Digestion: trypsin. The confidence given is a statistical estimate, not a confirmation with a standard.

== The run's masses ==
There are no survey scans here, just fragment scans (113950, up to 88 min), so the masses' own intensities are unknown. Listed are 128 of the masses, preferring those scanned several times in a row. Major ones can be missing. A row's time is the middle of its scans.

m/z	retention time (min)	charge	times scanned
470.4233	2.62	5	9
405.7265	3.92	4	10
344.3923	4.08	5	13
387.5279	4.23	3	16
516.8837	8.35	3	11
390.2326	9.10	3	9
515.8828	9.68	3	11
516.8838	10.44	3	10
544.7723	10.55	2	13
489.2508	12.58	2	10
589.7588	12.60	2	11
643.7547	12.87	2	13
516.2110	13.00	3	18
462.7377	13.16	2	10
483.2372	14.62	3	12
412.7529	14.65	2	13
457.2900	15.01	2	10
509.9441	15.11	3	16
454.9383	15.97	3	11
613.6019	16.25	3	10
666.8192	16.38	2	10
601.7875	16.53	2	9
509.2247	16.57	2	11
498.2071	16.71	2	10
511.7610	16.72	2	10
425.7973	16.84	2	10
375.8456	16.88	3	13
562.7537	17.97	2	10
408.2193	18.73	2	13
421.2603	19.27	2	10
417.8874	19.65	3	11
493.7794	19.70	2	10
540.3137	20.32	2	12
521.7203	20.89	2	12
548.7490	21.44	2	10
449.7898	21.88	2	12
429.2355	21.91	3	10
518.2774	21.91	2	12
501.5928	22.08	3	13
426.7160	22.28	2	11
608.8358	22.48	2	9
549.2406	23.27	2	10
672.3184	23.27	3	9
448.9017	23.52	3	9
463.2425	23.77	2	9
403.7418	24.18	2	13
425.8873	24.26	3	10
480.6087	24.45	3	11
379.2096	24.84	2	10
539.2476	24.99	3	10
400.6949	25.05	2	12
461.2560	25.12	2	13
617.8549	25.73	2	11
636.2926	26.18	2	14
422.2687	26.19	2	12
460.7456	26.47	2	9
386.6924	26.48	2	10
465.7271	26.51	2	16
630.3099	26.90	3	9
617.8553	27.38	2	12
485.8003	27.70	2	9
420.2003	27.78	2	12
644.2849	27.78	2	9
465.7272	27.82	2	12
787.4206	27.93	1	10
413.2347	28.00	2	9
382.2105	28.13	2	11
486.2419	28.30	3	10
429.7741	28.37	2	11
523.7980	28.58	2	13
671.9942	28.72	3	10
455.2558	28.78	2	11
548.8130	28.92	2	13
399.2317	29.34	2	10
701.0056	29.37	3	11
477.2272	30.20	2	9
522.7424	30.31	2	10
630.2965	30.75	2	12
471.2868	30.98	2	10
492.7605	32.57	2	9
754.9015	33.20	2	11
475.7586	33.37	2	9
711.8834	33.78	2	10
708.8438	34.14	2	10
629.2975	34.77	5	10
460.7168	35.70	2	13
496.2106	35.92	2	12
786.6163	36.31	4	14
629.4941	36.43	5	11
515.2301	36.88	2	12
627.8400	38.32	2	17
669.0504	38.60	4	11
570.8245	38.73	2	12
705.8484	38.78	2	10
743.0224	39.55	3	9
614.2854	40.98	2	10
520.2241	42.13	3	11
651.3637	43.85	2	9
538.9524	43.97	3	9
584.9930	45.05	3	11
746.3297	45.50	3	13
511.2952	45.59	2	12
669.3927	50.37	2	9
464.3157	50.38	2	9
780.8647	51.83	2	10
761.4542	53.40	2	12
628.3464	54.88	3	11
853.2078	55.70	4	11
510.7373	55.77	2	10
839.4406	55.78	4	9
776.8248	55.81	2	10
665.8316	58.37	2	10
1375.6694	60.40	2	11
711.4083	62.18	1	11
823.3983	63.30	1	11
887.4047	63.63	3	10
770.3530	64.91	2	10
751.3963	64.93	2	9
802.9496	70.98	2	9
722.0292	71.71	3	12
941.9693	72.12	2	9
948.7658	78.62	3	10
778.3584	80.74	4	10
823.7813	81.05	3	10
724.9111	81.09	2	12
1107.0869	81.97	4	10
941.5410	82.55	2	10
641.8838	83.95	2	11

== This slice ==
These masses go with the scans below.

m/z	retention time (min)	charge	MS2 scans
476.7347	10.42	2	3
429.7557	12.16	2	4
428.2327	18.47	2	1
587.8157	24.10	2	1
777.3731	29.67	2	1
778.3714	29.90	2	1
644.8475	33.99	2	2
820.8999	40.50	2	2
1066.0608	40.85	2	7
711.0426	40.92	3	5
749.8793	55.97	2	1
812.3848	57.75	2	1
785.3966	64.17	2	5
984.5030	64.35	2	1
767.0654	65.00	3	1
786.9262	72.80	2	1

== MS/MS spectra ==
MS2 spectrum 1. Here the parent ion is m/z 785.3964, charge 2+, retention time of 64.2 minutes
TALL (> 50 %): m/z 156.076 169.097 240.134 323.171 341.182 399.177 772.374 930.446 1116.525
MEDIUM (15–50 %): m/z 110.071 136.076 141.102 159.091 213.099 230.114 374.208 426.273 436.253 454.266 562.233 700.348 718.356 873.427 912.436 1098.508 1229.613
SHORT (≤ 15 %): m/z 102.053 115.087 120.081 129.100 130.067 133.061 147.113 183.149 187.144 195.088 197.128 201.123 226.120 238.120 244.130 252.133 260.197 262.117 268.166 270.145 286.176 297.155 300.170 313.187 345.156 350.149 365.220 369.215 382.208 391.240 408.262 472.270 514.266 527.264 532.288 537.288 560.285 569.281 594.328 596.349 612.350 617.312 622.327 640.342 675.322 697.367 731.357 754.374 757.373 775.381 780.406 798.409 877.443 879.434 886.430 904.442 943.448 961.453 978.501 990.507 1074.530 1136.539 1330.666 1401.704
Candidate peptides: unassigned

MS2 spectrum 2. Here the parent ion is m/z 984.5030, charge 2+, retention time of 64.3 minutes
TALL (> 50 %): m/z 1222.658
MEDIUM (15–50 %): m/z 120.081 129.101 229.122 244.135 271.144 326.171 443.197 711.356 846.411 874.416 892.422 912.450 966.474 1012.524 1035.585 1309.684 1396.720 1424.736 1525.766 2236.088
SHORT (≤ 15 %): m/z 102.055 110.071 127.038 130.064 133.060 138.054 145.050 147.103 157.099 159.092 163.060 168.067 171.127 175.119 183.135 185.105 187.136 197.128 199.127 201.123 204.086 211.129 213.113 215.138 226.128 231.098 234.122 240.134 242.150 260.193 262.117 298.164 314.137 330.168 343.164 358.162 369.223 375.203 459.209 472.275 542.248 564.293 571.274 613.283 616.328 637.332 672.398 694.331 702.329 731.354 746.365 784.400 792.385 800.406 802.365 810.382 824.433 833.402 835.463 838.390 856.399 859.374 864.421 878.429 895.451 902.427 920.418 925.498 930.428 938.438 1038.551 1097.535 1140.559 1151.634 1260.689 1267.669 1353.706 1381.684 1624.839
Candidate peptides:
#1 ITEVESSPISTIFGGQFR | 99%
Annotation:
| m/z | ion |
|---|---|
| 102.055 | Imm-E |
| 120.081 | Imm-F |
| 175.119 | y1 |
| 197.128 | b2-H2O |
| 215.138 | b2 |
| 262.117 | int. FGG |
| 326.171 | b3-H2O |
| 330.168 | int. TEV |
| 358.162 | int. EVE |
| 375.203 | int. IFGG |
| 459.209 | int. TEVE |
| 564.293 | y5 |
| 694.331 | y6-NH3 |
| 711.356 | y6 |
| 746.365 | b7 |
| 824.433 | y7 |
| 925.498 | y8 |
| 1012.524 | y9 |
| 1222.658 | y11 |
| 1309.684 | y12 |
| 1396.720 | y13 |
| 1525.766 | y14 |
| 1624.839 | y15 |

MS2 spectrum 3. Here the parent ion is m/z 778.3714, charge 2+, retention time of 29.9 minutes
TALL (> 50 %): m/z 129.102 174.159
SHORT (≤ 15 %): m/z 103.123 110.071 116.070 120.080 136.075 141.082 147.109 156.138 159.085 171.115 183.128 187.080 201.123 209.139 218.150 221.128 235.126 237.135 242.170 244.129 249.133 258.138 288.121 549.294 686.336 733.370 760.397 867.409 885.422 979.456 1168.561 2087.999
Candidate peptides:
#1 SLGETAQEYVEEAK with an M+2 precursor | 70%
Annotation:
| m/z | ion |
|---|---|
| 129.102 | y1-H2O |
| 136.075 | Imm-Y |
| 201.123 | b2 |
| 218.150 | y2 |
| 867.409 | y7 |
| 979.456 | b9 |

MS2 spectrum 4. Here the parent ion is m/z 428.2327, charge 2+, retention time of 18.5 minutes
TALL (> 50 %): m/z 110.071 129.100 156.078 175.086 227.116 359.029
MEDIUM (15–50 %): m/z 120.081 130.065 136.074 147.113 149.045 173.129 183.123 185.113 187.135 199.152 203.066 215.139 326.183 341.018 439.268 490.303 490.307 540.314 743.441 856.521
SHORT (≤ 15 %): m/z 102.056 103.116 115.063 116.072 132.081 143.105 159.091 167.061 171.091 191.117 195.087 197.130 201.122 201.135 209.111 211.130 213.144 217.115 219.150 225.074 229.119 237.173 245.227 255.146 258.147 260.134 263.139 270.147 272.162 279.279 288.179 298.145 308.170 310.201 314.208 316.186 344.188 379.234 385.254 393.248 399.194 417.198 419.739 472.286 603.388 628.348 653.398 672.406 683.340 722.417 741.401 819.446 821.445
Candidate peptides:
#1 DSLTIVAH | 99%
Annotation:
| m/z | ion |
|---|---|
| 110.071 | Imm-H |
| 156.078 | y1 |
| 203.066 | b2 |
| 227.116 | y2 |
| 308.170 | y3-H2O |
| 314.208 | int. TIV |
| 326.183 | y3 |
| 417.198 | b4 |
| 439.268 | y4 |
| 540.314 | y5 |
| 653.398 | y6 |
| 722.417 | y7-H2O |

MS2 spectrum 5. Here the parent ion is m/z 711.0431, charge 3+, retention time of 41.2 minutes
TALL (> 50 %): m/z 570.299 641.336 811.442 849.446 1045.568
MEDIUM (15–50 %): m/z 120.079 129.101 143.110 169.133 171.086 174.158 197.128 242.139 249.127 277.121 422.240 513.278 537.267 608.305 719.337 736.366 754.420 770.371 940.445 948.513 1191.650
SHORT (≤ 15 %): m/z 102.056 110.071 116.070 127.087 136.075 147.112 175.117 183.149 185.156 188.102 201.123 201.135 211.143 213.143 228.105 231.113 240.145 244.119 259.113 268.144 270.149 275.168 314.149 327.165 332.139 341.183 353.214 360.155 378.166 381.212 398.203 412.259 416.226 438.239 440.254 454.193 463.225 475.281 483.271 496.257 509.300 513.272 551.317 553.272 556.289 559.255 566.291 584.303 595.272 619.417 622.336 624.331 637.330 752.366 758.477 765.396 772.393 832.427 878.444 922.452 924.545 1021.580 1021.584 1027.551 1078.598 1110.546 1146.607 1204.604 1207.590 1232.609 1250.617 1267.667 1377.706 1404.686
Candidate peptides:
#1 KPDVSVQGEQVIVHPVDER | 85%
Annotation:
| m/z | ion |
|---|---|
| 102.056 | Imm-E |
| 110.071 | Imm-H |
| 175.117 | y1 |
| 341.183 | b3 |
| 412.259 | a4 |
| 422.240 | b4-H2O |
| 440.254 | b4 |
| 584.303 | b11++ |
| 752.366 | y6 |
| 754.420 | b7 |
| 811.442 | b8 |
| 922.452 | b9-H2O |
| 1045.568 | y9-H2O |
| 1191.650 | y10 |
| 1377.706 | y12 |

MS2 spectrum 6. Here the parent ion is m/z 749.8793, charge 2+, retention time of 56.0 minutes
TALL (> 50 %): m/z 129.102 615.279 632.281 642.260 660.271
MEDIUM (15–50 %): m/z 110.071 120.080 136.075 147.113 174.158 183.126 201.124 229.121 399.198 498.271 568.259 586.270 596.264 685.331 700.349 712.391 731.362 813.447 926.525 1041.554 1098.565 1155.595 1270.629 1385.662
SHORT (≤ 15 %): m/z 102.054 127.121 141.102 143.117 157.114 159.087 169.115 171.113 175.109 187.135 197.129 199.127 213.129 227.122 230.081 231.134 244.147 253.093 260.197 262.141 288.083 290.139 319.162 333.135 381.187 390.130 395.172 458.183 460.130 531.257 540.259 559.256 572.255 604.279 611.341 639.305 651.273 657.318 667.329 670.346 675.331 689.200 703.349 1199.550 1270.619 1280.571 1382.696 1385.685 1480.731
Candidate peptides:
#1 LDDGGDLTTLVHDK | 90%
Annotation:
| m/z | ion |
|---|---|
| 110.071 | Imm-H |
| 129.102 | y1-H2O |
| 147.113 | y1 |
| 201.124 | a2 |
| 229.121 | b2 |
| 262.141 | y2 |
| 288.083 | int. DDG |
| 381.187 | y3-H2O |
| 399.198 | y3 |
| 458.183 | b5 |
| 498.271 | y4 |
| 611.341 | y5 |
| 712.391 | y6 |
| 813.447 | y7 |
| 926.525 | y8 |
| 1041.554 | y9 |
| 1098.565 | y10 |
| 1155.595 | y11 |
| 1270.629 | y12 |
| 1385.662 | y13 |

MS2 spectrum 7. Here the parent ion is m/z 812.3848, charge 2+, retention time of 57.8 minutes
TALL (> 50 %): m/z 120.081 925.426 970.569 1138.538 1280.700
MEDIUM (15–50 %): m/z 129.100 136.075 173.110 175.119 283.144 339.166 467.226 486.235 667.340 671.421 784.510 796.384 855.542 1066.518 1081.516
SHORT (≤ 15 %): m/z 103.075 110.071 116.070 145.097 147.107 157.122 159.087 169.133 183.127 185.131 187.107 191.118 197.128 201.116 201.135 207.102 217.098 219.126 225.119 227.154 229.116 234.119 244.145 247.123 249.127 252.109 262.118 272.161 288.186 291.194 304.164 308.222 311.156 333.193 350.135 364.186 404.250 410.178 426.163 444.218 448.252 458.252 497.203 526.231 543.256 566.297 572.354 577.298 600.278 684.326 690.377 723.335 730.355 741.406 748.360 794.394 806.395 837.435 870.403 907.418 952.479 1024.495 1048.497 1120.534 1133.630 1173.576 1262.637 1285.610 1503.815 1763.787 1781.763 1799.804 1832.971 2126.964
Candidate peptides:
#1 (pyro)-QINFGGVEETVYER | 99%
Annotation:
| m/z | ion |
|---|---|
| 120.081 | Imm-F |
| 136.075 | Imm-Y |
| 175.119 | y1 |
| 197.128 | a2 |
| 262.118 | int. NF |
| 304.164 | y2 |
| 339.166 | b3 |
| 364.186 | int. TVY |
| 467.226 | y3 |
| 486.235 | b4 |
| 526.231 | b5-NH3 |
| 543.256 | b5 |
| 566.297 | y4 |
| 600.278 | b6 |
| 667.340 | y5 |
| 748.360 | y13-NH3++ |
| 796.384 | y6 |
| 907.418 | y7-H2O |
| 925.426 | y7 |
| 1024.495 | y8 |
| 1081.516 | y9 |
| 1120.534 | y10-H2O |
| 1138.538 | y10 |
| 1285.610 | y11 |
Likely also present: FADGFLIHSGQPVNDFIETATR, charge 3, m/z 812.40; its peaks: y4 448.252, y5 577.298, y6 690.377, y8 952.479, y9 1066.518, b11 1173.576, y11 1262.637

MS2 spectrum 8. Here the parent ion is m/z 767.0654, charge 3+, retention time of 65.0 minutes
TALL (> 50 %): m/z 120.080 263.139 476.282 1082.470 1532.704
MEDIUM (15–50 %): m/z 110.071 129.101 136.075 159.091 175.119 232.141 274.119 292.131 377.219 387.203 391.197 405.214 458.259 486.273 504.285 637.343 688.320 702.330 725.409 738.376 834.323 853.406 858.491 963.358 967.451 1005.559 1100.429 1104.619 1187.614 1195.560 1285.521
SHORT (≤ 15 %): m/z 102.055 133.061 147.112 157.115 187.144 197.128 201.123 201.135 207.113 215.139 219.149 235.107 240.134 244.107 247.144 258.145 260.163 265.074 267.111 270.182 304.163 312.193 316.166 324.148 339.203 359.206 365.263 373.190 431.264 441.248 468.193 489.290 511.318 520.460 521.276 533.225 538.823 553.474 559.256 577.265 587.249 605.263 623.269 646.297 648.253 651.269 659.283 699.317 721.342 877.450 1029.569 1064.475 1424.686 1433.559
Candidate peptides:
#1 WGLKPYLFVLN(deam)NDGYTIER | 95%
Annotation:
| m/z | ion |
|---|---|
| 102.055 | Imm-E |
| 120.080 | Imm-F |
| 136.075 | Imm-Y |
| 159.091 | Imm-W |
| 175.119 | y1 |
| 244.107 | b2 |
| 304.163 | y2 |
| 521.276 | int. PYLF |
| 533.225 | y9-NH3++ |
| 721.342 | y12++ |
| 738.376 | y6 |
| 853.406 | y7 |
| 858.491 | b7 |
| 967.451 | y8 |
| 1005.559 | b8 |
| 1064.475 | y9-H2O |
| 1082.470 | y9 |
| 1104.619 | b9 |
| 1195.560 | y10 |
| 1424.686 | y12-NH3 |

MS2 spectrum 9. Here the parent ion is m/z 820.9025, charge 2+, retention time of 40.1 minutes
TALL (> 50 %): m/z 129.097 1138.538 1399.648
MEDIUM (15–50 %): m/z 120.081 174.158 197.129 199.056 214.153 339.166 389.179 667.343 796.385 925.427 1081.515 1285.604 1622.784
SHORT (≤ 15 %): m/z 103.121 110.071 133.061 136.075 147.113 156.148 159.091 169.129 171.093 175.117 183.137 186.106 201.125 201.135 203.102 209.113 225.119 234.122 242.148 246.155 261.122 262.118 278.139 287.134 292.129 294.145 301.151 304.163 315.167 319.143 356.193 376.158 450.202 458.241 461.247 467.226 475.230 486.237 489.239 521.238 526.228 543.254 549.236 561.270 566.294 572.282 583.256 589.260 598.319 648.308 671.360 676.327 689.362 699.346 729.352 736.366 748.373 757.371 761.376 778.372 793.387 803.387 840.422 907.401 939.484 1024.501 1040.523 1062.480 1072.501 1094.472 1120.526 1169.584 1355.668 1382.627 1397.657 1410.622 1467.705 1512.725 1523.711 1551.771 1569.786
Compared with scan 7, this peptide measures about 17.04 Da heavier. Recurring here: that scan's y4, y5, y6, y7, y8, y9, y10 and y11. Moved by the same mass: scan 7's b3 to 356.193.
Candidate peptides:
#1 QINFGGVEETVYER | 99%
Annotation:
| m/z | ion |
|---|---|
| 120.081 | Imm-F |
| 136.075 | Imm-Y |
| 175.117 | y1 |
| 201.125 | int. TV |
| 214.153 | a2 |
| 234.122 | int. NF-CO |
| 242.148 | b2 |
| 262.118 | int. NF |
| 287.134 | y2-NH3 |
| 304.163 | y2 |
| 339.166 | b3-NH3 |
| 356.193 | b3 |
| 450.202 | y3-NH3 |
| 467.226 | y3 |
| 486.237 | b4-NH3 |
| 543.254 | b5-NH3 |
| 566.294 | y4 |
| 667.343 | y5 |
| 699.346 | b7-NH3 |
| 778.372 | y6-H2O |
| 796.385 | y6 |
| 925.427 | y7 |
| 1024.501 | y8 |
| 1081.515 | y9 |
| 1120.526 | y10-H2O |
| 1138.538 | y10 |
| 1285.604 | y11 |
| 1382.627 | y12-NH3 |
| 1399.648 | y12 |
| 1512.725 | y13 |

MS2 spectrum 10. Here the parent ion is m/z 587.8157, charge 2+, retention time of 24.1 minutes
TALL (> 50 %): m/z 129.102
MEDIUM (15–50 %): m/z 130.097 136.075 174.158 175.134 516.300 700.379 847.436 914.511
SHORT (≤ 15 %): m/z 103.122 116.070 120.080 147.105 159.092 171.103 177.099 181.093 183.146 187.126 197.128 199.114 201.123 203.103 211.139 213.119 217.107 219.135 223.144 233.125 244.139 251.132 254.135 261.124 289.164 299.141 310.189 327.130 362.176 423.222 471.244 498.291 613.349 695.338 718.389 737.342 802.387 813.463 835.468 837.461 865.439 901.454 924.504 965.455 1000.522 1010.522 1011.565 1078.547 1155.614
Candidate peptides:
#1 YPTLSFYKR | 99%
Annotation:
| m/z | ion |
|---|---|
| 120.080 | Imm-F |
| 136.075 | Imm-Y |
| 261.124 | b2 |
| 362.176 | b3 |
| 613.349 | y4 |
| 700.379 | y5 |
| 813.463 | y6 |
| 914.511 | y7 |
| 1000.522 | b8 |
| 1011.565 | y8 |

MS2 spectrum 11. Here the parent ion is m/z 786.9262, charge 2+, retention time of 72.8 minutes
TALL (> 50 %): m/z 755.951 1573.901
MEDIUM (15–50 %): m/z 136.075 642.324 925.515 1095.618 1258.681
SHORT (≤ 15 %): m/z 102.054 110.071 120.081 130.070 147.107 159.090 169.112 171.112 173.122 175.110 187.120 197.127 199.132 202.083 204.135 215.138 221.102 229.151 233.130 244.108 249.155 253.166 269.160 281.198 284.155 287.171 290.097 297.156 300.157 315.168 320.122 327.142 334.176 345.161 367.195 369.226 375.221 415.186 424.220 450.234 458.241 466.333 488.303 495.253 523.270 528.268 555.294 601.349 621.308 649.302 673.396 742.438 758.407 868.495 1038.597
Candidate peptides:
#1 GGSLYGLGLIFAGYGK | 99%
Annotation:
| m/z | ion |
|---|---|
| 120.081 | Imm-F |
| 136.075 | Imm-Y |
| 202.083 | b3 |
| 204.135 | y2 |
| 287.171 | a4 |
| 297.156 | b4-H2O |
| 315.168 | b4 |
| 334.176 | int. LYG |
| 367.195 | y3 |
| 424.220 | y4 |
| 495.253 | y5 |
| 642.324 | y6 |
| 758.407 | y15++ |
| 868.495 | y8 |
| 925.515 | y9 |
| 1038.597 | y10 |
| 1095.618 | y11 |
| 1258.681 | y12 |

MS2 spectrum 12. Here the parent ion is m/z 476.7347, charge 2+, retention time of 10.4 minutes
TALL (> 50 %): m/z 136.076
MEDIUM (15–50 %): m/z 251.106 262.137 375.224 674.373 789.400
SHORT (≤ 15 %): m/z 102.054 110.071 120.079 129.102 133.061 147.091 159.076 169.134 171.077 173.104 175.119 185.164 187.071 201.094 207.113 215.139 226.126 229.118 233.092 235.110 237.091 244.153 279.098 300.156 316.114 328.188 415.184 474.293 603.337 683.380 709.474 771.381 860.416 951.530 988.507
Candidate peptides:
#1 YDAEVLDK | 99%
Annotation:
| m/z | ion |
|---|---|
| 102.054 | Imm-E |
| 129.102 | y1-H2O |
| 136.076 | Imm-Y |
| 159.076 | int. DA-CO |
| 187.071 | int. DA |
| 229.118 | int. EV |
| 251.106 | a2 |
| 262.137 | y2 |
| 279.098 | b2 |
| 300.156 | int. AEV |
| 316.114 | int. DAE |
| 328.188 | int. VLD |
| 375.224 | y3 |
| 415.184 | int. DAEV |
| 474.293 | y4 |
| 603.337 | y5 |
| 674.373 | y6 |
| 789.400 | y7 |

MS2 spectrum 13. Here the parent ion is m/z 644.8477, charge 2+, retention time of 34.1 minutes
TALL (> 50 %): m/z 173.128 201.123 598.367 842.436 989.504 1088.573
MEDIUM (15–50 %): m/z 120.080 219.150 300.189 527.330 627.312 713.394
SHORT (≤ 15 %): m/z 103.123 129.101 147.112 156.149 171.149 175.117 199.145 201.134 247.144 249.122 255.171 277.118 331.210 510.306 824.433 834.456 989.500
Candidate peptides:
#1 TVVFEDAPVGVR | 99%
Annotation:
| m/z | ion |
|---|---|
| 120.080 | Imm-F |
| 171.149 | int. VV-CO |
| 173.128 | a2 |
| 175.117 | y1 |
| 199.145 | int. VV |
| 201.123 | b2 |
| 219.150 | int. VF-CO |
| 247.144 | int. VF |
| 249.122 | int. FE-CO |
| 277.118 | int. FE |
| 300.189 | b3 |
| 331.210 | y3 |
| 510.306 | y5-NH3 |
| 527.330 | y5 |
| 598.367 | y6 |
| 713.394 | y7 |
| 824.433 | y8-H2O |
| 842.436 | y8 |
| 989.504 | y9 |
| 1088.573 | y10 |

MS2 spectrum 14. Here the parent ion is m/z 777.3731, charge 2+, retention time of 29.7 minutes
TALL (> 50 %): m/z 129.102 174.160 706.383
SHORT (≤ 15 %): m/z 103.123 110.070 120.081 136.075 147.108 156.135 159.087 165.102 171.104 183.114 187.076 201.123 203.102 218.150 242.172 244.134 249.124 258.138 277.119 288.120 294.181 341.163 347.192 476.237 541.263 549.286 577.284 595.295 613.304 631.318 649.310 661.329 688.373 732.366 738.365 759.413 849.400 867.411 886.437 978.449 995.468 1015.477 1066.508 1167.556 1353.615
Candidate peptides:
#1 SLGETAQEYVEEAK | 90%
Annotation:
| m/z | ion |
|---|---|
| 129.102 | y1-H2O |
| 136.075 | Imm-Y |
| 183.114 | b2-H2O |
| 201.123 | b2 |
| 218.150 | y2 |
| 347.192 | y3 |
| 476.237 | y4 |
| 541.263 | b6-H2O |
| 738.365 | y6 |
| 849.400 | y7-H2O |
| 867.411 | y7 |
| 978.449 | y8-NH3 |
| 995.468 | y8 |
| 1066.508 | y9 |
| 1167.556 | y10 |
| 1353.615 | y12 |

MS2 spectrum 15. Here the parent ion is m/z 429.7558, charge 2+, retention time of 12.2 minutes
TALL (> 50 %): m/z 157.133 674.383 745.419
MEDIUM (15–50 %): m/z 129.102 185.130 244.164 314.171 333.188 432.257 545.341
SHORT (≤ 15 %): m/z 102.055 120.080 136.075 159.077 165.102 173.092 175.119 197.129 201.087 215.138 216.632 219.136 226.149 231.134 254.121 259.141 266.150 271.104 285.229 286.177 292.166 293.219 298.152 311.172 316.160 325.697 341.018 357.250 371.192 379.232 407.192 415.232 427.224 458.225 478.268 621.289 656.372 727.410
Candidate peptides:
#1 LAELVGTR | 99%
Annotation:
| m/z | ion |
|---|---|
| 102.055 | Imm-E |
| 157.133 | a2 |
| 159.077 | int. GT |
| 173.092 | int. AE-CO |
| 175.119 | y1 |
| 185.130 | b2 |
| 201.087 | int. AE |
| 216.632 | y4++ |
| 259.141 | y2-NH3 |
| 286.177 | a3 |
| 314.171 | b3 |
| 316.160 | y3-NH3 |
| 333.188 | y3 |
| 415.232 | y4-NH3 |
| 432.257 | y4 |
| 545.341 | y5 |
| 656.372 | y6-H2O |
| 674.383 | y6 |
| 727.410 | y7-H2O |
| 745.419 | y7 |

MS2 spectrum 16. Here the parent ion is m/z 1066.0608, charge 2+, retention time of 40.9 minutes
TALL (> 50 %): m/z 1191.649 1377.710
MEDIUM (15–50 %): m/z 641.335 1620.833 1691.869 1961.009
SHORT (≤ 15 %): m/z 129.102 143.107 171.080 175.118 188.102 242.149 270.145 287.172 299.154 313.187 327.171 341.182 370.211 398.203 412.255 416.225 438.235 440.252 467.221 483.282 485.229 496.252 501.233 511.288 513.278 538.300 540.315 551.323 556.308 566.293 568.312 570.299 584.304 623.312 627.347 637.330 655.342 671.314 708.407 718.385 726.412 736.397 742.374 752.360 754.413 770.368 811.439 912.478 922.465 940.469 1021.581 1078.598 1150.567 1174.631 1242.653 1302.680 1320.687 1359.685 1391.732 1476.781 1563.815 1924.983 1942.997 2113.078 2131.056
Candidate peptides:
#1 KPDVSQVGEQVIVHPVDER | 75%
Annotation:
| m/z | ion |
|---|---|
| 175.118 | y1 |
| 313.187 | a3 |
| 341.182 | b3 |
| 412.255 | a4 |
| 440.252 | b4 |
| 501.233 | y4-NH3 |
| 584.304 | b11++ |
| 627.347 | a6 |
| 637.330 | b6-H2O |
| 655.342 | b6 |
| 726.412 | a7 |
| 736.397 | b7-H2O |
| 752.360 | y6 |
| 754.413 | b7 |
| 811.439 | b8 |
| 912.478 | a9 |
| 922.465 | b9-H2O |
| 940.469 | b9 |
| 1150.567 | b11-NH3 |
| 1174.631 | y10-NH3 |
| 1191.649 | y10 |
| 1302.680 | y11-H2O |
| 1320.687 | y11 |
| 1359.685 | y12-H2O |
| 1377.710 | y12 |
| 1476.781 | y13 |
| 1691.869 | y15 |

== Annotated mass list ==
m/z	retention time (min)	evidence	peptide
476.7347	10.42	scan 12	YDAEVLDK
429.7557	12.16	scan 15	LAELVGTR
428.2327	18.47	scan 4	DSLTIVAH
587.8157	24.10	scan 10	YPTLSFYKR
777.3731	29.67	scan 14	SLGETAQEYVEEAK
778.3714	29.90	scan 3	SLGETAQEYVEEAK with an M+2 precursor (uncertain)
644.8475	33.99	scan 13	TVVFEDAPVGVR
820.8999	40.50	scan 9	QINFGGVEETVYER
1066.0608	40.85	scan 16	KPDVSQVGEQVIVHPVDER (uncertain)
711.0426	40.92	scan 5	KPDVSVQGEQVIVHPVDER
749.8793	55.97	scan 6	LDDGGDLTTLVHDK
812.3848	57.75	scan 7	(pyro)-QINFGGVEETVYER
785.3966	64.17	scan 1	not assigned
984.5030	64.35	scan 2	ITEVESSPISTIFGGQFR
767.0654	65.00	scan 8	WGLKPYLFVLN(deam)NDGYTIER
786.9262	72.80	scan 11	GGSLYGLGLIFAGYGK